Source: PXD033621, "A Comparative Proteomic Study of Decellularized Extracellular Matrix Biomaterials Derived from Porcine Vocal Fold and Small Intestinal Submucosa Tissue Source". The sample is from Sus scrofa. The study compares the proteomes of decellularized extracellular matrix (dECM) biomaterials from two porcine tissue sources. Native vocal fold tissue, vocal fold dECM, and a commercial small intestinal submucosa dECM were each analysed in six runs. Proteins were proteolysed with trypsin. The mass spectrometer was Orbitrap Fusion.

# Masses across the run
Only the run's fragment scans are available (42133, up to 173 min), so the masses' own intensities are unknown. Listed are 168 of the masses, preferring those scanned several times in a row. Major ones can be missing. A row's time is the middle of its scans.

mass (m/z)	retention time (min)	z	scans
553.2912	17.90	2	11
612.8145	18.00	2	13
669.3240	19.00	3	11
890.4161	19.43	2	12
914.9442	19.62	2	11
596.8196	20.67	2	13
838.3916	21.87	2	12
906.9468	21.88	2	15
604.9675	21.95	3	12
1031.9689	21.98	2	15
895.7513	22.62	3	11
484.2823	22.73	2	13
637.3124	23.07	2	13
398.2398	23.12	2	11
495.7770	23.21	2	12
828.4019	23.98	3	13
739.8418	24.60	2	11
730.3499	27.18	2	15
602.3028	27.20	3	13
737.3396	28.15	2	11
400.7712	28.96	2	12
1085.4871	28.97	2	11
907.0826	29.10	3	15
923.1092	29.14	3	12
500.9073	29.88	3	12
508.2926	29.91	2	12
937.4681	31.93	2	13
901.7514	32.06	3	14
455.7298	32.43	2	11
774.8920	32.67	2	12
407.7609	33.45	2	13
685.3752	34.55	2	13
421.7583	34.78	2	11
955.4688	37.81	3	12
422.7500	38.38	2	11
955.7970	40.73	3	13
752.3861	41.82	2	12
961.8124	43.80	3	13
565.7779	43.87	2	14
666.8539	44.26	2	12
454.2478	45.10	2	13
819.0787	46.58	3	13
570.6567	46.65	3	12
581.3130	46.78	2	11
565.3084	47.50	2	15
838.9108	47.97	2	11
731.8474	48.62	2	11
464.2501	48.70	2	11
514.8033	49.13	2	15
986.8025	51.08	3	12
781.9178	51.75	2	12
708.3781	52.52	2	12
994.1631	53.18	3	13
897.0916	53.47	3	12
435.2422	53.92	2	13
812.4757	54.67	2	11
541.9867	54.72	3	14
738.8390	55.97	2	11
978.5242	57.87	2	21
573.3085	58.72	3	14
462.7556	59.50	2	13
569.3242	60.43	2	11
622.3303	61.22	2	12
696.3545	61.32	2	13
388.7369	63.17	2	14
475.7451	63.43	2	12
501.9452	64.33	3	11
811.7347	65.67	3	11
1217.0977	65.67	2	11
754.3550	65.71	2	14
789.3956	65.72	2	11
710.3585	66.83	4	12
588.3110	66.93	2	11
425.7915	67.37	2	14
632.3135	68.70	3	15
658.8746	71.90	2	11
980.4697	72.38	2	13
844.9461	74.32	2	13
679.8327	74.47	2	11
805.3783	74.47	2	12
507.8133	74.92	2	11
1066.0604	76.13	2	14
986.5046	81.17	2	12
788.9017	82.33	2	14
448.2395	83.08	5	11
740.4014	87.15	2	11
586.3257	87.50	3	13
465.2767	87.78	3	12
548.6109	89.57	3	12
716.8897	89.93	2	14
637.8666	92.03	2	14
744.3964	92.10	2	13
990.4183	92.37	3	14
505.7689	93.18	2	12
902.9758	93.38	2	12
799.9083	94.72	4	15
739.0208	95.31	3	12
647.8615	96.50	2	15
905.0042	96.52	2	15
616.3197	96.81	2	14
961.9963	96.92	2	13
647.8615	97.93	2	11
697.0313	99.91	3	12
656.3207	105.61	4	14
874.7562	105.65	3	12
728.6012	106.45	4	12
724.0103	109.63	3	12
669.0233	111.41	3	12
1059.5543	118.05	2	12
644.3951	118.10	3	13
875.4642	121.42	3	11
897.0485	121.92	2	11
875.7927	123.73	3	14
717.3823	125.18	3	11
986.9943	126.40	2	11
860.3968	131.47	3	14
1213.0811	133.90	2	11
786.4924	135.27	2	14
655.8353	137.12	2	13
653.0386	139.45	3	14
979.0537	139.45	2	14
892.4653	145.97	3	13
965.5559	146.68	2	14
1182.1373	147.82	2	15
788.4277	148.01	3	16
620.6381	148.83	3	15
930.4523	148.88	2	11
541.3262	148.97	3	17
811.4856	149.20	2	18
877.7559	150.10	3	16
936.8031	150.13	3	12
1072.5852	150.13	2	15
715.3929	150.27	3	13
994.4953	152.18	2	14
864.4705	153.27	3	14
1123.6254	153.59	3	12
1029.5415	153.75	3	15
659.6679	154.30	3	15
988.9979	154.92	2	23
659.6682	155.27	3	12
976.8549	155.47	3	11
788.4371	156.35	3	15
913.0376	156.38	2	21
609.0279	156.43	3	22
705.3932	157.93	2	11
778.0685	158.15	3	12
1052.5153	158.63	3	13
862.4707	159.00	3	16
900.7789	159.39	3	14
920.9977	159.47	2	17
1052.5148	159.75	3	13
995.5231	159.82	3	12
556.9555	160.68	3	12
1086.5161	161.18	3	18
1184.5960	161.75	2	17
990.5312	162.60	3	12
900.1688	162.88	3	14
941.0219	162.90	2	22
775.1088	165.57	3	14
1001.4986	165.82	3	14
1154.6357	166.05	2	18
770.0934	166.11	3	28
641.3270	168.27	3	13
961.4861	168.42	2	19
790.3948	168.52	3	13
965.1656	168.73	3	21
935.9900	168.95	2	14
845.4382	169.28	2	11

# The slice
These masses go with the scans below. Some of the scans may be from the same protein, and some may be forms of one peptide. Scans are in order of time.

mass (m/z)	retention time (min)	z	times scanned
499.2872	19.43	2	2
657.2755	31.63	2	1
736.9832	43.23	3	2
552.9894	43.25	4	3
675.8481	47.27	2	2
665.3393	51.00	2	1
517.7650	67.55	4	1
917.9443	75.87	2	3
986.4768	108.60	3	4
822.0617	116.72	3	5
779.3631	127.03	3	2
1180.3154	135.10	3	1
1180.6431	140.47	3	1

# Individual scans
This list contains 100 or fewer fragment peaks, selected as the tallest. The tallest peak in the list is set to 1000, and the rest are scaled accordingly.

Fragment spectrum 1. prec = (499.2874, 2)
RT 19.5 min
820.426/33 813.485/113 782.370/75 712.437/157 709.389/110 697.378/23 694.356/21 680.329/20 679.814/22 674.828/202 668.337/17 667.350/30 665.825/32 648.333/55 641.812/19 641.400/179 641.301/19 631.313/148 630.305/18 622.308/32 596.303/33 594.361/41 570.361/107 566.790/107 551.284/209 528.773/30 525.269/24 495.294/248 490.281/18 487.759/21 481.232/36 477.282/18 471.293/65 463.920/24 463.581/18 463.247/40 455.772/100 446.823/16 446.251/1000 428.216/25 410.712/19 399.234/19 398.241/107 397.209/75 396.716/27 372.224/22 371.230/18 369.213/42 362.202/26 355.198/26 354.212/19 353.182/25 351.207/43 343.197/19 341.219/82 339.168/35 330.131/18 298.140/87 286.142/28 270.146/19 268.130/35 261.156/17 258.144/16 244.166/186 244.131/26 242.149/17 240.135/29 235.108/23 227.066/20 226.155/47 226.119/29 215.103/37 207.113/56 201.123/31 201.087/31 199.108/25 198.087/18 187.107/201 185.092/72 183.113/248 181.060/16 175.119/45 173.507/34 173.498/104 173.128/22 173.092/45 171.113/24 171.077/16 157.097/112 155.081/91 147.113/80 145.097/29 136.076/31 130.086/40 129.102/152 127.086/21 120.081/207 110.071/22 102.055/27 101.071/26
Peaks accounted for:
| m/z | ion |
|---|---|
| 101.071 | imm. Q |
| 129.102 | y1-H2O |
| 130.086 | y1-NH3 |
| 147.113 | y1 |
| 157.097 | a2 |
| 185.092 | b2 |
| 226.119 | TAA-H2O internal |
| 226.155 | y2-H2O |
| 242.149 | AAV internal |
| 244.131 | TAA internal |
| 244.166 | y2 |
| 258.144 | a3 |
| 268.130 | b3-H2O |
| 270.146 | PTA internal |
| 286.142 | b3 |
| 339.168 | b4-H2O |
| 341.219 | AAVV internal |
| 343.197 | TAAV internal |
| 354.212 | y3-H2O |
| 355.198 | y3-NH3 |
| 372.224 | y3 |
| 398.241 | y8-H2O^2 |
| 428.216 | b5 |
| 455.772 | y9^2 |
| 471.293 | y4 |
| 490.281 | prec-H2O^2 |
| 570.361 | y5 |
| 641.400 | y6 |
| 712.437 | y7 |
| 813.485 | y8 |
Match: SPTAAVVQPK
Confidence in the match: firm
From: Solute carrier family 25 member 12 (SLC25A12, A0A8D1PGY1)

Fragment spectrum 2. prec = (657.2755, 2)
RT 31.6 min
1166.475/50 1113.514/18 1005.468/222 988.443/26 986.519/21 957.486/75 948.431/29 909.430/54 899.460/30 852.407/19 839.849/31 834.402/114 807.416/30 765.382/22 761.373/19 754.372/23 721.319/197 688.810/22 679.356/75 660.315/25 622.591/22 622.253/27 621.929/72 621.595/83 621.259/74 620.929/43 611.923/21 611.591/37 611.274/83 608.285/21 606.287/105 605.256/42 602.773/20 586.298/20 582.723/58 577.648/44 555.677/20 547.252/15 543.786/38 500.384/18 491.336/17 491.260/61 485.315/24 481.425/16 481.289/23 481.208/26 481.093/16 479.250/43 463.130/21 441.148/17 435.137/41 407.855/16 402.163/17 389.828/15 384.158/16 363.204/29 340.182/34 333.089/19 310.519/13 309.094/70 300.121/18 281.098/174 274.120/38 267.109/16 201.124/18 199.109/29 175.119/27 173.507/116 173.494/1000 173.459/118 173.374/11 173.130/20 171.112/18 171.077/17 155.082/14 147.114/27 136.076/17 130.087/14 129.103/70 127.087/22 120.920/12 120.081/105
Peaks accounted for:
| m/z | ion |
|---|---|
| 120.081 | imm. F |
| 175.119 | y1 |
| 281.098 | a2 |
| 309.094 | b2 |
| 333.089 | C(cm)GN internal |
| 363.204 | y3 |
| 463.130 | b4-NH3 |
| 491.260 | y4 |
| 606.287 | y5 |
| 721.319 | y6 |
| 834.402 | y7 |
| 948.431 | y8 |
| 988.443 | y9-NH3 |
| 1005.468 | y9 |
| 1166.475 | y10 |
Match: FC(cm)GNLDDQTSR
Confidence in the match: firm
From: Kelch like family member 23 (SSB, A0A8D1RS28)

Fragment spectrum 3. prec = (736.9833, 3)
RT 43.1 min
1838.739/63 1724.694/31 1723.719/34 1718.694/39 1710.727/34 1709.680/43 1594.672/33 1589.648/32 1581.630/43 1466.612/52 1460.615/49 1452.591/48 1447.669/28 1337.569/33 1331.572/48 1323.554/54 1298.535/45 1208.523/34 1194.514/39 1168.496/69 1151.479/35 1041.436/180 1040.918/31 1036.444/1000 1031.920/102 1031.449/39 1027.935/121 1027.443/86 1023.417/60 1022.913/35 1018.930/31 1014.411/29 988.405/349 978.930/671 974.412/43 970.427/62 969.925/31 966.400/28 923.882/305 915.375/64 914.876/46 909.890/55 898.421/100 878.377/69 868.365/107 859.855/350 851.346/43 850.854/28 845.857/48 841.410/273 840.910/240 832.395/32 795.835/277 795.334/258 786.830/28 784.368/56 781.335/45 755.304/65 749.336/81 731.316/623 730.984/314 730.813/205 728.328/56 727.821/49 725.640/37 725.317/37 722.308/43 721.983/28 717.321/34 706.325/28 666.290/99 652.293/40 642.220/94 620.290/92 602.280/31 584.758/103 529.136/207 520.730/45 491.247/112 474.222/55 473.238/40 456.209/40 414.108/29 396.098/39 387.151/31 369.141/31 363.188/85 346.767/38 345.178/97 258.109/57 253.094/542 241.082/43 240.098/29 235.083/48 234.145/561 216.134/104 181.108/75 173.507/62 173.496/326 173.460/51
Peaks accounted for:
| m/z | ion |
|---|---|
| 216.134 | y2-H2O |
| 234.145 | y2 |
| 235.083 | b2-H2O |
| 240.098 | EQ-H2O internal |
| 253.094 | b2 |
| 258.109 | EQ internal |
| 345.178 | y3-H2O |
| 363.188 | y3 |
| 369.141 | EEQ-H2O internal |
| 387.151 | EEQ internal |
| 396.098 | b3-H2O |
| 414.108 | b3 |
| 456.209 | b7^2 |
| 473.238 | y4-H2O |
| 474.222 | y4-NH3 |
| 491.247 | y4 |
| 520.730 | b8^2 |
| 529.136 | b4 |
| 584.758 | b9^2 |
| 602.280 | y5-H2O |
| 620.290 | y5 |
| 642.220 | b5 |
| 666.290 | b10^2 |
| 727.821 | y11^2 |
| 728.328 | y11^2+i |
| 730.813 | b11^2 |
| 730.984 | prec-H2O^3 |
| 731.316 | prec-NH3^3 |
| 749.336 | y6 |
| 755.304 | b6 |
| 784.368 | y12^2 |
| 795.334 | b12^2 |
| 795.835 | b12^2+i |
| 832.395 | y13-NH3^2 |
| 840.910 | y13^2 |
| 841.410 | y13^2+i |
| 850.854 | b13-H2O^2 |
| 851.346 | b13-NH3^2 |
| 859.855 | b13^2 |
| 878.377 | y7 |
| 898.421 | y14^2 |
| 914.876 | b14-H2O^2 |
| 915.375 | b14-NH3^2 |
| 923.882 | b14^2 |
| 969.925 | y15-H2O^2 |
| 970.427 | y15-H2O^2+i |
| 978.930 | y15^2 |
| 988.405 | b15^2 |
| 1022.913 | b16-H2O^2 |
| 1023.417 | b8-NH3 |
| 1027.443 | y16-H2O^2 |
| 1027.935 | y16-NH3^2 |
| 1031.920 | b16^2 |
| 1036.444 | y16^2 |
| 1041.436 | y8 |
| 1151.479 | b9-NH3 |
| 1298.535 | y10 |
| 1331.572 | b10 |
| 1460.615 | b11 |
| 1589.648 | b12 |
| 1718.694 | b13 |
Match: HDC(cm)DLLREQYEEEQESK
Confidence in the match: firm
From: Myosin-2 (MYH2, Q9TV63)

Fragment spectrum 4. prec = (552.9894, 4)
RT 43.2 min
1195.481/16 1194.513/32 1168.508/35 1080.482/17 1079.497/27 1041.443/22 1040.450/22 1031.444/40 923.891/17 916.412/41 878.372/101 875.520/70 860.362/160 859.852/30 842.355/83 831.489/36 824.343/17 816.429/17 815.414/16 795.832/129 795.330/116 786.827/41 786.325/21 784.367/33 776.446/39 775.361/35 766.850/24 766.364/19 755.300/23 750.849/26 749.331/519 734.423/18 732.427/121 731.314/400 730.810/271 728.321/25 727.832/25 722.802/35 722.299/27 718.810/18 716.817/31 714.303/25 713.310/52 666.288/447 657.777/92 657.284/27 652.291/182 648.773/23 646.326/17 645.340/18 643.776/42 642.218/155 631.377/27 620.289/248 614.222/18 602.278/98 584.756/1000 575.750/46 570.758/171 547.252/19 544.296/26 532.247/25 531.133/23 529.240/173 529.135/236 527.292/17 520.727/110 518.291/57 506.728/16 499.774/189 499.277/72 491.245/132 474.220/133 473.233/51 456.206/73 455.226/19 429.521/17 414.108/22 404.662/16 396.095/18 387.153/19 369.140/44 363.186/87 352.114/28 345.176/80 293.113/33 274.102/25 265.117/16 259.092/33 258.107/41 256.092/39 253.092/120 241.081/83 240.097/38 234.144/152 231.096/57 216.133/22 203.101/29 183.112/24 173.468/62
Same neutral mass as scan 3, at another charge and at about the same time. Shared peaks include that scan's y2, y3, y4, y5, y6, y7, y8 and y12^2.
Peaks accounted for:
| m/z | ion |
|---|---|
| 216.133 | y2-H2O |
| 231.096 | EE-CO internal |
| 234.144 | y2 |
| 240.097 | EQ-H2O internal |
| 241.081 | EE-H2O internal |
| 253.092 | b2 |
| 258.107 | EQ internal |
| 259.092 | EE internal |
| 265.117 | YE-CO internal |
| 293.113 | YE internal |
| 345.176 | y3-H2O |
| 363.186 | y3 |
| 369.140 | EEQ-H2O internal |
| 387.153 | EEQ internal |
| 396.095 | b3-H2O |
| 414.108 | b3 |
| 456.206 | b7^2 |
| 473.233 | y4-H2O |
| 474.220 | y4-NH3 |
| 491.245 | y4 |
| 520.727 | b8^2 |
| 527.292 | LREQ internal |
| 529.135 | b4 |
| 575.750 | b9-H2O^2 |
| 584.756 | b9^2 |
| 602.278 | y5-H2O |
| 614.222 | a5 |
| 620.289 | y5 |
| 642.218 | b5 |
| 657.284 | b10-H2O^2 |
| 657.777 | b10-NH3^2 |
| 666.288 | b10^2 |
| 722.299 | b11-NH3^2 |
| 722.802 | b11-NH3^2+i |
| 730.810 | b11^2 |
| 731.314 | y6-H2O |
| 749.331 | y6 |
| 755.300 | b6 |
| 775.361 | y12-H2O^2 |
| 784.367 | y12^2 |
| 786.325 | b12-H2O^2 |
| 795.330 | b12^2 |
| 795.832 | b12^2+i |
| 859.852 | b13^2 |
| 860.362 | y7-H2O |
| 878.372 | y7 |
| 1040.450 | b8 |
| 1041.443 | y8 |
| 1168.508 | b9 |
Match: HDC(cm)DLLREQYEEEQESK
Confidence in the match: firm
From: Myosin-2 (MYH2, Q9TV63)

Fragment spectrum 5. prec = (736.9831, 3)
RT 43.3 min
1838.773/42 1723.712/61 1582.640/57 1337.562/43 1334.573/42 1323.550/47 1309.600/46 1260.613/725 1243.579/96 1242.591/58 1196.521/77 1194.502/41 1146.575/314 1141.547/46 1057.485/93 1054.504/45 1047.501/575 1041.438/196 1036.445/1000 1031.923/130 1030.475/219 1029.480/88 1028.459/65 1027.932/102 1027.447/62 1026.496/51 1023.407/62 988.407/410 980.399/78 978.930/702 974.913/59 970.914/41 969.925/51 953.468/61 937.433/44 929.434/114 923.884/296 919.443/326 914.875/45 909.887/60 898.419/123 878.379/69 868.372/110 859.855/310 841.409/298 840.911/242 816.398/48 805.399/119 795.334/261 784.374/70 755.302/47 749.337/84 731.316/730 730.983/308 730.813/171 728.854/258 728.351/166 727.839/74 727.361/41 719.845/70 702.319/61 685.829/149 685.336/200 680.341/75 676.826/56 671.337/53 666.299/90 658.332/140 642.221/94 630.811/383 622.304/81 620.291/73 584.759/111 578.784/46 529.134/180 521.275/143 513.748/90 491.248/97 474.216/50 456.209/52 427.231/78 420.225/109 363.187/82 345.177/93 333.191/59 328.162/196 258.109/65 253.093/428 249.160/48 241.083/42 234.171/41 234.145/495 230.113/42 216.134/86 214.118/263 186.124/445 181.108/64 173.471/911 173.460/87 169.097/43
Same precursor as scan 3 and at about the same time. Shared peaks include scan 3's y6, y7, y8, y12^2, y13^2, y14^2, y15^2 and y16^2.
Peaks accounted for:
| m/z | ion |
|---|---|
| 216.134 | y2-H2O |
| 230.113 | EQ-CO internal |
| 234.145 | y2 |
| 253.093 | b2 |
| 258.109 | EQ internal |
| 345.177 | y3-H2O |
| 363.187 | y3 |
| 456.209 | b7^2 |
| 474.216 | y4-NH3 |
| 491.248 | y4 |
| 529.134 | b4 |
| 584.759 | b9^2 |
| 620.291 | y5 |
| 642.221 | b5 |
| 730.813 | b11^2 |
| 730.983 | prec-H2O^3 |
| 731.316 | prec-NH3^3 |
| 749.337 | y6 |
| 755.302 | b6 |
| 784.374 | y12^2 |
| 795.334 | b12^2 |
| 840.911 | y13^2 |
| 841.409 | y13^2+i |
| 859.855 | b13^2 |
| 878.379 | y7 |
| 898.419 | y14^2 |
| 914.875 | b14-H2O^2 |
| 923.884 | b14^2 |
| 969.925 | y15-H2O^2 |
| 978.930 | y15^2 |
| 988.407 | b15^2 |
| 1027.447 | y16-H2O^2 |
| 1027.932 | y16-NH3^2 |
| 1031.923 | b16^2 |
| 1036.445 | y16^2 |
| 1041.438 | y8 |
Match: HDC(cm)DLLREQYEEEQESK
Confidence in the match: firm
From: Myosin-2 (MYH2, Q9TV63)

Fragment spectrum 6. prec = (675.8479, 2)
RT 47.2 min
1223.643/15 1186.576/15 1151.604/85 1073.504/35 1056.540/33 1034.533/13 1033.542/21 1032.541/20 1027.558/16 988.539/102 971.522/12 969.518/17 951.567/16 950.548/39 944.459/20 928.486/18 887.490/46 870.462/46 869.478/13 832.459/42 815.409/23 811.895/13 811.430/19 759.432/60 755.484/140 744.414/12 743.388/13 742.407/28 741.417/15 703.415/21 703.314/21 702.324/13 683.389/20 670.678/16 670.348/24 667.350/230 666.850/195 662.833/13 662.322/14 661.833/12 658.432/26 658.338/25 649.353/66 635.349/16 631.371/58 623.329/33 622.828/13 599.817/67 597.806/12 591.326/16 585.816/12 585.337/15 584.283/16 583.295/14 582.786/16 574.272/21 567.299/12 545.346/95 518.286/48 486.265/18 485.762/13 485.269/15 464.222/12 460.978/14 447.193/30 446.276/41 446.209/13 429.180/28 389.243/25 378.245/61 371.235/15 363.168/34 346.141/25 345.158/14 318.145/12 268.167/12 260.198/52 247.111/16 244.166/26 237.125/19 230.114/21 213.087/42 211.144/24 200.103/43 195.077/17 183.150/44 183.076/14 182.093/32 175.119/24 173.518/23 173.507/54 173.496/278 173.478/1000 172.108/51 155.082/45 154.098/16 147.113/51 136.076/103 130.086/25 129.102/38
Peaks accounted for:
| m/z | ion |
|---|---|
| 129.102 | y1-H2O |
| 130.086 | y1-NH3 |
| 136.076 | imm. Y |
| 147.113 | y1 |
| 172.108 | a2 |
| 182.093 | b2-H2O |
| 183.076 | b2-NH3 |
| 200.103 | b2 |
| 260.198 | y2 |
| 345.158 | b3-H2O |
| 346.141 | b3-NH3 |
| 363.168 | b3 |
| 371.235 | y3-H2O |
| 389.243 | y3 |
| 446.209 | b4-H2O |
| 447.193 | b4-NH3 |
| 464.222 | b4 |
| 485.762 | y8-H2O^2 |
| 486.265 | y8-NH3^2 |
| 518.286 | y4 |
| 567.299 | y9-H2O^2 |
| 574.272 | b5-H2O |
| 631.371 | y5 |
| 666.850 | prec-H2O^2 |
| 667.350 | prec-H2O^2+i |
| 702.324 | b6-H2O |
| 703.314 | b6-NH3 |
| 741.417 | y6-H2O |
| 742.407 | y6-NH3 |
| 759.432 | y6 |
| 815.409 | b7-H2O |
| 869.478 | y7-H2O |
| 870.462 | y7-NH3 |
| 887.490 | y7 |
| 944.459 | b8-H2O |
| 988.539 | y8 |
| 1073.504 | b9-H2O |
| 1151.604 | y9 |
| 1186.576 | b10-H2O |
Match: QAYTQQIEELK
Confidence in the match: firm
From: Myosin-2 (MYH2, Q9TV63)

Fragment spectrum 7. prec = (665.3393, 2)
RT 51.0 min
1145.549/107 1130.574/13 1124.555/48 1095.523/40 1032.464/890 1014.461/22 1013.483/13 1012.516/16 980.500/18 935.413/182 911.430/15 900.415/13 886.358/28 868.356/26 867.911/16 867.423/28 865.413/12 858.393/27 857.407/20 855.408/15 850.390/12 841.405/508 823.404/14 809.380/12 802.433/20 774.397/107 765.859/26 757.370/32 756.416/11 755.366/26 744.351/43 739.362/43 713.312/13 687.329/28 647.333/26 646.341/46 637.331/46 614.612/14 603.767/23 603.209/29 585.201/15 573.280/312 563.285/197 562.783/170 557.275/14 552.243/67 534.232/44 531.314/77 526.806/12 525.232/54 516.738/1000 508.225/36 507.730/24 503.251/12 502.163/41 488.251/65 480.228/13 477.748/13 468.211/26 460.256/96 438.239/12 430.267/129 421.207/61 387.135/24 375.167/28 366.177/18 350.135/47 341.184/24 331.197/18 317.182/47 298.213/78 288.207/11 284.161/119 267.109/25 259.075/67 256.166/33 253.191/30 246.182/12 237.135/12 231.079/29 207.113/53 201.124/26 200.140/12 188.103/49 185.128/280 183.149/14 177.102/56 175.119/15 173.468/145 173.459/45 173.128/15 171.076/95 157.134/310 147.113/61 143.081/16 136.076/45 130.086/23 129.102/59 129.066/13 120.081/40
Peaks accounted for:
| m/z | ion |
|---|---|
| 129.102 | y1-H2O |
| 130.086 | y1-NH3 |
| 147.113 | y1 |
| 157.134 | a2 |
| 185.128 | b2 |
| 231.079 | PC(cm)-CO internal |
| 246.182 | y2 |
| 259.075 | PC(cm) internal |
| 284.161 | PSV internal |
| 298.213 | b3 |
| 387.135 | PC(cm)Q internal |
| 430.267 | y4 |
| 468.211 | y8^2 |
| 502.163 | PC(cm)QD internal |
| 507.730 | y9-H2O^2 |
| 508.225 | y9-NH3^2 |
| 516.738 | y9^2 |
| 531.314 | y5 |
| 573.280 | y10^2 |
| 603.209 | PC(cm)QDT internal |
| 646.341 | y6 |
| 757.370 | y7-NH3 |
| 774.397 | y7 |
| 900.415 | b8 |
| 935.413 | y8 |
| 1014.461 | y9-H2O |
| 1032.464 | y9 |
| 1145.549 | y10 |
Match: AILPC(cm)QDTPSVK
Confidence in the match: firm
From: Leukotriene A(4) hydrolase (LTA4H, A0A8D0PU24)
Likely also present: AYDLQSDNLYK/2 at m/z 665.32, with b3 350.135, y6 739.362, y7 867.423, y8 980.500

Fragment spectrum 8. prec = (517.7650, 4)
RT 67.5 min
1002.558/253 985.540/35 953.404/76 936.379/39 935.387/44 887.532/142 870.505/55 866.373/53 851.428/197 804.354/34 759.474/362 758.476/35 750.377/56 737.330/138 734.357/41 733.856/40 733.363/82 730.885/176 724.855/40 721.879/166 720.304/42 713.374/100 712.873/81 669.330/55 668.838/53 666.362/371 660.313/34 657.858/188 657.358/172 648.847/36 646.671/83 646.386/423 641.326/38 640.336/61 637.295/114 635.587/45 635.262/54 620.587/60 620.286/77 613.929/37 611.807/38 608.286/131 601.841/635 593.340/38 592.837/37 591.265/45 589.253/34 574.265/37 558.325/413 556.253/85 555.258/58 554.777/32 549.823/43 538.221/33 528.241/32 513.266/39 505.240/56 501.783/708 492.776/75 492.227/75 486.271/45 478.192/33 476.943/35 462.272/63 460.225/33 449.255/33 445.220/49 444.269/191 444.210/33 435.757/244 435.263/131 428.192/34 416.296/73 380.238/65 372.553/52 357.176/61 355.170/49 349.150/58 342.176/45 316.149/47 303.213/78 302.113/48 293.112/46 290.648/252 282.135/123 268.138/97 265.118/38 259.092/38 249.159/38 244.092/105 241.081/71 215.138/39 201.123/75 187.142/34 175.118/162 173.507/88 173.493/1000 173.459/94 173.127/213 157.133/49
Peaks accounted for:
| m/z | ion |
|---|---|
| 173.127 | SL-CO internal |
| 175.118 | y1 |
| 201.123 | SL internal |
| 215.138 | TL internal |
| 241.081 | EE-H2O internal |
| 244.092 | DQ internal |
| 259.092 | EE internal |
| 265.118 | YE-CO internal |
| 293.112 | YE internal |
| 303.213 | y2 |
| 316.149 | SLD internal |
| 349.150 | NAY internal |
| 357.176 | LDQ internal |
| 372.553 | y9^3 |
| 380.238 | y6^2 |
| 416.296 | y3 |
| 428.192 | b4-NH3 |
| 435.263 | y7-H2O^2 |
| 435.757 | y7-NH3^2 |
| 444.210 | SLDQ internal |
| 444.269 | y7^2 |
| 445.220 | b4 |
| 478.192 | NAYE internal |
| 492.776 | y8-H2O^2 |
| 501.783 | y8^2 |
| 513.266 | prec-H2O^4 |
| 558.325 | y9^2 |
| 591.265 | b10^2 |
| 592.837 | y10-H2O^2 |
| 593.340 | y10-H2O^2+i |
| 601.841 | y10^2 |
| 608.286 | b5 |
| 646.386 | y5 |
| 657.358 | y11-H2O^2 |
| 657.858 | y11-H2O^2+i |
| 666.362 | y11^2 |
| 720.304 | b6-NH3 |
| 721.879 | y12-H2O^2 |
| 730.885 | y12^2 |
| 737.330 | b6 |
| 759.474 | y6 |
| 866.373 | b7 |
| 870.505 | y7-NH3 |
| 887.532 | y7 |
| 935.387 | b8-H2O |
| 936.379 | b8-NH3 |
| 953.404 | b8 |
| 985.540 | y8-NH3 |
| 1002.558 | y8 |
Match: MKNAYEESLDQLETLKR
Confidence in the match: firm
From: Myosin-2 (MYH2, Q9TV63)

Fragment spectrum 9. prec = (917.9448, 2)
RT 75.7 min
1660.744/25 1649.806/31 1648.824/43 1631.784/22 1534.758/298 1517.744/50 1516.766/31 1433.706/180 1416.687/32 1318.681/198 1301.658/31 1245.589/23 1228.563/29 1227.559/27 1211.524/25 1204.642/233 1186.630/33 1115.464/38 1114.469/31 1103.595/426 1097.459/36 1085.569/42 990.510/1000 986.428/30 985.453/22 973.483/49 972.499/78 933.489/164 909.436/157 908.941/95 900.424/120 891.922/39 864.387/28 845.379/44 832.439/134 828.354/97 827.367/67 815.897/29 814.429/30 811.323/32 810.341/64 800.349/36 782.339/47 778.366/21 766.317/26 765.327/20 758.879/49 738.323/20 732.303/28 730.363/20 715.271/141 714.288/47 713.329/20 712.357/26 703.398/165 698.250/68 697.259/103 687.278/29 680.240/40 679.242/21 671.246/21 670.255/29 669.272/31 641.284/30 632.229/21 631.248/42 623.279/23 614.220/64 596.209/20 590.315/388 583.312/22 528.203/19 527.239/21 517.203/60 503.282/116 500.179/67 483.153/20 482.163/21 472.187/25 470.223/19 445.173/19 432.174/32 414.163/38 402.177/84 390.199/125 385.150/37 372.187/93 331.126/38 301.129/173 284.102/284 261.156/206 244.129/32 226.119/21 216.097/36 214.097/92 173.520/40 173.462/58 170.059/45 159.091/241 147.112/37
Peaks accounted for:
| m/z | ion |
|---|---|
| 147.112 | y1 |
| 159.091 | imm. W |
| 216.097 | NT internal |
| 244.129 | y2-NH3 |
| 261.156 | y2 |
| 284.102 | b2-NH3 |
| 301.129 | b2 |
| 331.126 | NTD internal |
| 372.187 | y3-H2O |
| 385.150 | b3-NH3 |
| 390.199 | y3 |
| 402.177 | b3 |
| 432.174 | TDNT internal |
| 500.179 | b4-NH3 |
| 503.282 | y4 |
| 517.203 | b4 |
| 590.315 | y5 |
| 614.220 | b5-NH3 |
| 631.248 | b5 |
| 703.398 | y6 |
| 714.288 | b6-H2O |
| 715.271 | b6-NH3 |
| 758.879 | y14-H2O^2 |
| 814.429 | y7-H2O |
| 815.897 | y15-H2O^2 |
| 827.367 | b7-H2O |
| 828.354 | b7-NH3 |
| 832.439 | y7 |
| 845.379 | b7 |
| 908.941 | prec-H2O^2 |
| 909.436 | prec-NH3^2 |
| 933.489 | y8 |
| 972.499 | y9-H2O |
| 973.483 | y9-NH3 |
| 986.428 | b9-NH3 |
| 990.510 | y9 |
| 1103.595 | y10 |
| 1115.464 | b10-NH3 |
| 1186.630 | y11-H2O |
| 1204.642 | y11 |
| 1227.559 | b11-H2O |
| 1228.563 | b11-H2O+i |
| 1301.658 | y12-NH3 |
| 1318.681 | y12 |
| 1416.687 | y13-NH3 |
| 1433.706 | y13 |
| 1517.744 | y14-NH3 |
| 1534.758 | y14 |
| 1631.784 | y15-NH3 |
Match: WNTDNTLGTEISLENK
Confidence in the match: firm
From: Non-selective voltage-gated ion channel VDAC3 (VDAC3, Q29380)

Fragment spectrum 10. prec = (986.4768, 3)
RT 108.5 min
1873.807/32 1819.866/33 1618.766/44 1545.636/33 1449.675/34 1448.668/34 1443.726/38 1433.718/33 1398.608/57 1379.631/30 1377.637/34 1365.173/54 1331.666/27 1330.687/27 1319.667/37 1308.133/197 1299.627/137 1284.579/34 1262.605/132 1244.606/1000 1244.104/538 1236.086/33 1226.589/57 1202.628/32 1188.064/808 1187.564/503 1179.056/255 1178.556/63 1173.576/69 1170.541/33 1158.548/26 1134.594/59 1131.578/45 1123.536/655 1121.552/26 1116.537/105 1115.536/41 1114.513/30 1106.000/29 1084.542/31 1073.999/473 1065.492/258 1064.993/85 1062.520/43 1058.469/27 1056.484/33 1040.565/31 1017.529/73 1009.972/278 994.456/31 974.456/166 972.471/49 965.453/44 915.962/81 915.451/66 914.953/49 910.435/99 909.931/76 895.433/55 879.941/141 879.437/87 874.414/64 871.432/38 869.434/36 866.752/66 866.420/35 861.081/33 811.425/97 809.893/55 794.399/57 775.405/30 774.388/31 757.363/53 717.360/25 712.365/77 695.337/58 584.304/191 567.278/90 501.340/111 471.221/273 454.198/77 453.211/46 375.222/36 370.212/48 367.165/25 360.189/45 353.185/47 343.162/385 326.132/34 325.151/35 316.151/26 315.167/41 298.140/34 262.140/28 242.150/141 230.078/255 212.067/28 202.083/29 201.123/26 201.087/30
Peaks accounted for:
| m/z | ion |
|---|---|
| 201.087 | AE internal |
| 202.083 | a2 |
| 212.067 | b2-H2O |
| 230.078 | b2 |
| 242.150 | LQ internal |
| 315.167 | a3 |
| 325.151 | b3-H2O |
| 326.132 | b3-NH3 |
| 343.162 | b3 |
| 370.212 | QLQ internal |
| 453.211 | b4-H2O |
| 454.198 | b4-NH3 |
| 471.221 | b4 |
| 501.340 | y4 |
| 567.278 | b5-NH3 |
| 584.304 | b5 |
| 695.337 | b6-NH3 |
| 712.365 | b6 |
| 794.399 | b7-NH3 |
| 809.893 | y14^2 |
| 811.425 | b7 |
| 874.414 | y15^2 |
| 909.931 | y16^2 |
| 910.435 | y16^2+i |
| 965.453 | y17-H2O^2 |
| 974.456 | y17^2 |
| 1009.972 | y18^2 |
| 1062.520 | y8 |
| 1064.993 | y19-H2O^2 |
| 1065.492 | y19-NH3^2 |
| 1073.999 | y19^2 |
| 1121.552 | b10-H2O |
| 1123.536 | y20^2 |
| 1178.556 | y21-H2O^2 |
| 1179.056 | y21-NH3^2 |
| 1187.564 | y21^2 |
| 1188.064 | y21^2+i |
| 1244.104 | y22^2 |
| 1244.606 | y10-H2O |
| 1262.605 | y10 |
| 1299.627 | y23-NH3^2 |
| 1308.133 | y23^2 |
| 1377.637 | y11 |
| 1379.631 | b13-NH3 |
| 1448.668 | y12 |
| 1449.675 | y12+i |
| 1618.766 | y14 |
Match: NDLQLQVQAEAEGLADAEERC(cm)DQLIK
Confidence in the match: firm
From: Myosin-2 (MYH2, Q9TV63)

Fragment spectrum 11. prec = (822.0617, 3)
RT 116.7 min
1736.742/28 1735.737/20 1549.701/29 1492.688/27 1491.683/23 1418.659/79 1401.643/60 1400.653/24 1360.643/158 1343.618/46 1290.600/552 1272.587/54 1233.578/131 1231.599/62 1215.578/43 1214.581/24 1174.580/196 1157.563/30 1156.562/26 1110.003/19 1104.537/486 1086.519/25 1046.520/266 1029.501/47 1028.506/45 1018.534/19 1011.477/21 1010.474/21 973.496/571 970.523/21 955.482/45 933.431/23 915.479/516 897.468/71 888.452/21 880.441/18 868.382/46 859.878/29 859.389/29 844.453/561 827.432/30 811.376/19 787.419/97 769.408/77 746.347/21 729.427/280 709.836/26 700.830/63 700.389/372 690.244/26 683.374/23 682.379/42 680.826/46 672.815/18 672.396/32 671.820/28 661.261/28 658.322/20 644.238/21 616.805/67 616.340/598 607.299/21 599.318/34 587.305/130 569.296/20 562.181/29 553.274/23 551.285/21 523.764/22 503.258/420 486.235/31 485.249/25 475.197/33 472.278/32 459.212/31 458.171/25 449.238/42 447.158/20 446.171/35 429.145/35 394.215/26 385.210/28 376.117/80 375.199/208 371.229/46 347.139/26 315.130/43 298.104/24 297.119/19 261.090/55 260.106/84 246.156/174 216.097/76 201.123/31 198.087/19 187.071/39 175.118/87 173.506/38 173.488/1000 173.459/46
Peaks accounted for:
| m/z | ion |
|---|---|
| 175.118 | y1 |
| 187.071 | GE internal |
| 198.087 | SQ-H2O internal |
| 201.123 | IS internal |
| 216.097 | SQ internal |
| 246.156 | y2 |
| 260.106 | QM internal |
| 261.090 | EM internal |
| 297.119 | QGE-H2O internal |
| 315.130 | QGE internal |
| 347.139 | SQM internal |
| 371.229 | b3 |
| 375.199 | y3 |
| 376.117 | MED internal |
| 385.210 | b7-H2O^2 |
| 394.215 | b7^2 |
| 446.171 | MQGE internal |
| 447.158 | GEME internal |
| 449.238 | b8-H2O^2 |
| 459.212 | LETD internal |
| 472.278 | b4 |
| 475.197 | SQMQ internal |
| 485.249 | y4-H2O |
| 486.235 | y4-NH3 |
| 503.258 | y4 |
| 523.764 | b9^2 |
| 569.296 | b5-H2O |
| 587.305 | b5 |
| 599.318 | y5-NH3 |
| 607.299 | b11-H2O^2 |
| 616.340 | y5 |
| 671.820 | b12-H2O^2 |
| 672.396 | a6 |
| 680.826 | b12^2 |
| 682.379 | b6-H2O |
| 700.389 | b6 |
| 700.830 | y12-H2O^2 |
| 709.836 | y12^2 |
| 729.427 | y6 |
| 746.347 | b13^2 |
| 769.408 | b7-H2O |
| 787.419 | b7 |
| 827.432 | y7-NH3 |
| 844.453 | y7 |
| 868.382 | b15^2 |
| 897.468 | b8-H2O |
| 915.479 | b8 |
| 955.482 | y8-H2O |
| 973.496 | y8 |
| 1028.506 | b9-H2O |
| 1029.501 | b9-NH3 |
| 1046.520 | b9 |
| 1086.519 | y9-H2O |
| 1104.537 | y9 |
| 1156.562 | b10-H2O |
| 1157.563 | b10-NH3 |
| 1174.580 | b10 |
| 1214.581 | b11-NH3 |
| 1215.578 | y10-H2O |
| 1231.599 | b11 |
| 1233.578 | y10 |
| 1272.587 | y11-H2O |
| 1290.600 | y11 |
| 1343.618 | b12-NH3 |
| 1360.643 | b12 |
| 1400.653 | y12-H2O |
| 1401.643 | y12-NH3 |
| 1418.659 | y12 |
| 1491.683 | b13 |
| 1492.688 | b13+i |
| 1549.701 | y13 |
Match: KLETDISQMQGEMEDILQEAR
Confidence in the match: firm
From: Myosin-2 (MYH2, Q9TV63)

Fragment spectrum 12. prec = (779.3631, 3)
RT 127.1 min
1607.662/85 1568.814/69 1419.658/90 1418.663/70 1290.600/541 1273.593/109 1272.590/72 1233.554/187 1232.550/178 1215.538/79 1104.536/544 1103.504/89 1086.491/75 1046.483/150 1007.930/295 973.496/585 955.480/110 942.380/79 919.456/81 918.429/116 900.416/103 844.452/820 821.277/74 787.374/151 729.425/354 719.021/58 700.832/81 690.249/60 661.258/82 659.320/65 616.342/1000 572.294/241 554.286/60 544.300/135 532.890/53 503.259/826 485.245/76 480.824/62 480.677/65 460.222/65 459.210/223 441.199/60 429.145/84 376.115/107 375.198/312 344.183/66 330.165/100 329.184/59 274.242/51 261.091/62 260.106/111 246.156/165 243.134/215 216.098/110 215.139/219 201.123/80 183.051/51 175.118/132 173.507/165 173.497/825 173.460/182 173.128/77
Compared with scan 11, the neutral mass is about 128.10 Da lighter. Shared peaks include scan 11's y4, y5, y6, y7, y8, y9, y11 and y12. Moved by the same mass: scan 11's b3 to 243.134 (b2 here), b4 to 344.183 (b3 here), b5 to 459.210 (b4 here), b6 to 572.294 (b5 here), b7 to 659.320 (b6 here).
Peaks accounted for:
| m/z | ion |
|---|---|
| 173.128 | IS-CO internal |
| 175.118 | y1 |
| 201.123 | IS internal |
| 215.139 | a2 |
| 216.098 | SQ internal |
| 243.134 | b2 |
| 246.156 | y2 |
| 260.106 | QM internal |
| 261.091 | EM internal |
| 329.184 | ISQ internal |
| 330.165 | TDI internal |
| 344.183 | b3 |
| 375.198 | y3 |
| 376.115 | MED internal |
| 441.199 | b4-H2O |
| 459.210 | b4 |
| 460.222 | ISQM internal |
| 485.245 | y4-H2O |
| 503.259 | y4 |
| 544.300 | a5 |
| 554.286 | b5-H2O |
| 572.294 | b5 |
| 616.342 | y5 |
| 659.320 | b6 |
| 700.832 | y12-H2O^2 |
| 729.425 | y6 |
| 787.374 | b7 |
| 844.452 | y7 |
| 900.416 | b8-H2O |
| 918.429 | b8 |
| 955.480 | y8-H2O |
| 973.496 | y8 |
| 1046.483 | b9 |
| 1086.491 | b10-NH3 |
| 1103.504 | b10 |
| 1104.536 | y9 |
| 1232.550 | b11 |
| 1233.554 | b11+i |
| 1272.590 | y11-H2O |
| 1273.593 | y11-H2O+i |
| 1290.600 | y11 |
| 1418.663 | y12 |
| 1419.658 | y12+i |
| 1607.662 | b14 |
Match: LETDISQMQGEMEDILQEAR
Confidence in the match: firm
From: Myosin-2 (MYH2, Q9TV63)

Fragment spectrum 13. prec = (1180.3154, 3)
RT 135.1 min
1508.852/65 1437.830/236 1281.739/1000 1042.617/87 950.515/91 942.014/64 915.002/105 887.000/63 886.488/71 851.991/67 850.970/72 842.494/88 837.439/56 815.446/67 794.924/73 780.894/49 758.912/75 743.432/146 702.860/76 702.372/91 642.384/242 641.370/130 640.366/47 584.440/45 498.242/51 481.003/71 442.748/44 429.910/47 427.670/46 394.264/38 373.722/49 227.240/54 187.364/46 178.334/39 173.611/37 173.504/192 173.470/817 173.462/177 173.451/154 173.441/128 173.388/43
Peaks accounted for:
| m/z | ion |
|---|---|
| 641.370 | y13^2 |
| 642.384 | y6 |
| 702.372 | b14^2 |
| 743.432 | y7 |
| 758.912 | b15^2 |
| 815.446 | b16^2 |
| 842.494 | y8 |
| 850.970 | b17^2 |
| 886.488 | b18^2 |
| 915.002 | b19^2 |
| 942.014 | b20-NH3^2 |
| 950.515 | b20^2 |
| 1042.617 | y10 |
| 1281.739 | y13 |
| 1437.830 | y15 |
| 1508.852 | y16 |
Match: LLLADENGHVGGLNLLAAGAMAGVPAASLVTPADVIK
Confidence in the match: good
From: Solute carrier family 25 member 12 (SLC25A12, A0A8D1PGY1)

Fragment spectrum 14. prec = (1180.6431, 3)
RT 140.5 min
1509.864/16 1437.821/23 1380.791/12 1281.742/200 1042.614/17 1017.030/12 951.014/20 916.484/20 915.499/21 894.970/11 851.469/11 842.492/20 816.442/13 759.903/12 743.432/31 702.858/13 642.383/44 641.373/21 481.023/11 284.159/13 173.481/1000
Compared with scan 13, the neutral mass is about 0.98 Da heavier. Recurring here: that scan's y6, y7, y8, y10, y13, y13^2 and y15. Shifted by that mass, divided by the ion's charge: scan 13's b14^2 to 702.858, b17^2 to 851.469, b19^2 to 915.499, b20^2 to 951.014.
Peaks accounted for:
| m/z | ion |
|---|---|
| 641.373 | y13^2 |
| 642.383 | y6 |
| 702.858 | b14^2 |
| 743.432 | y7 |
| 842.492 | y8 |
| 851.469 | b17^2 |
| 915.499 | b19^2 |
| 951.014 | b20^2 |
| 1042.614 | y10 |
| 1281.742 | y13 |
| 1380.791 | y14 |
| 1437.821 | y15 |
Match: LLLADEN(deam)GHVGGLNLLAAGAMAGVPAASLVTPADVIK
Confidence in the match: tentative
Other contenders: LLLADENGHVGGLN(deam)LLAAGAMAGVPAASLVTPADVIK (speculative)
Localization is not certain.
From: Solute carrier family 25 member 12 (SLC25A12, A0A8D1PGY1), if the peptide is right

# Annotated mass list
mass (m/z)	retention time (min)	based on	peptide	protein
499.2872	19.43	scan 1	SPTAAVVQPK	SLC25A12
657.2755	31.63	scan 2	FC(cm)GNLDDQTSR	SSB
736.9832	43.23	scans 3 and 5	HDC(cm)DLLREQYEEEQESK	MYH2
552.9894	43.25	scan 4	HDC(cm)DLLREQYEEEQESK	MYH2
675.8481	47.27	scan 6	QAYTQQIEELK	MYH2
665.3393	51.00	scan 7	AILPC(cm)QDTPSVK	LTA4H
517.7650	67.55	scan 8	MKNAYEESLDQLETLKR	MYH2
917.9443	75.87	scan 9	WNTDNTLGTEISLENK	VDAC3
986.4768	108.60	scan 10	NDLQLQVQAEAEGLADAEERC(cm)DQLIK	MYH2
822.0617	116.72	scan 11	KLETDISQMQGEMEDILQEAR	MYH2
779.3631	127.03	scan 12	LETDISQMQGEMEDILQEAR	MYH2
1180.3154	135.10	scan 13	LLLADENGHVGGLNLLAAGAMAGVPAASLVTPADVIK	SLC25A12
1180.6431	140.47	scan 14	LLLADEN(deam)GHVGGLNLLAAGAMAGVPAASLVTPADVIK (uncertain)	SLC25A12, if the peptide is right

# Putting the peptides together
- Scans 1 and 13: 2 peptides of Solute carrier family 25 member 12 (SLC25A12, A0A8D1PGY1). These scans cover residues 549-585 and 704-713 of its 719 residues. Scan 14 may belong here too.
- Scans 3, 4, 5, 6, 8, 10, 11 and 12: 6 peptides of Myosin-2 (MYH2, Q9TV63). These scans cover residues 889-914, 1310-1320, 1342-1358, 1488-1504 and 1733-1753 of its 1939 residues.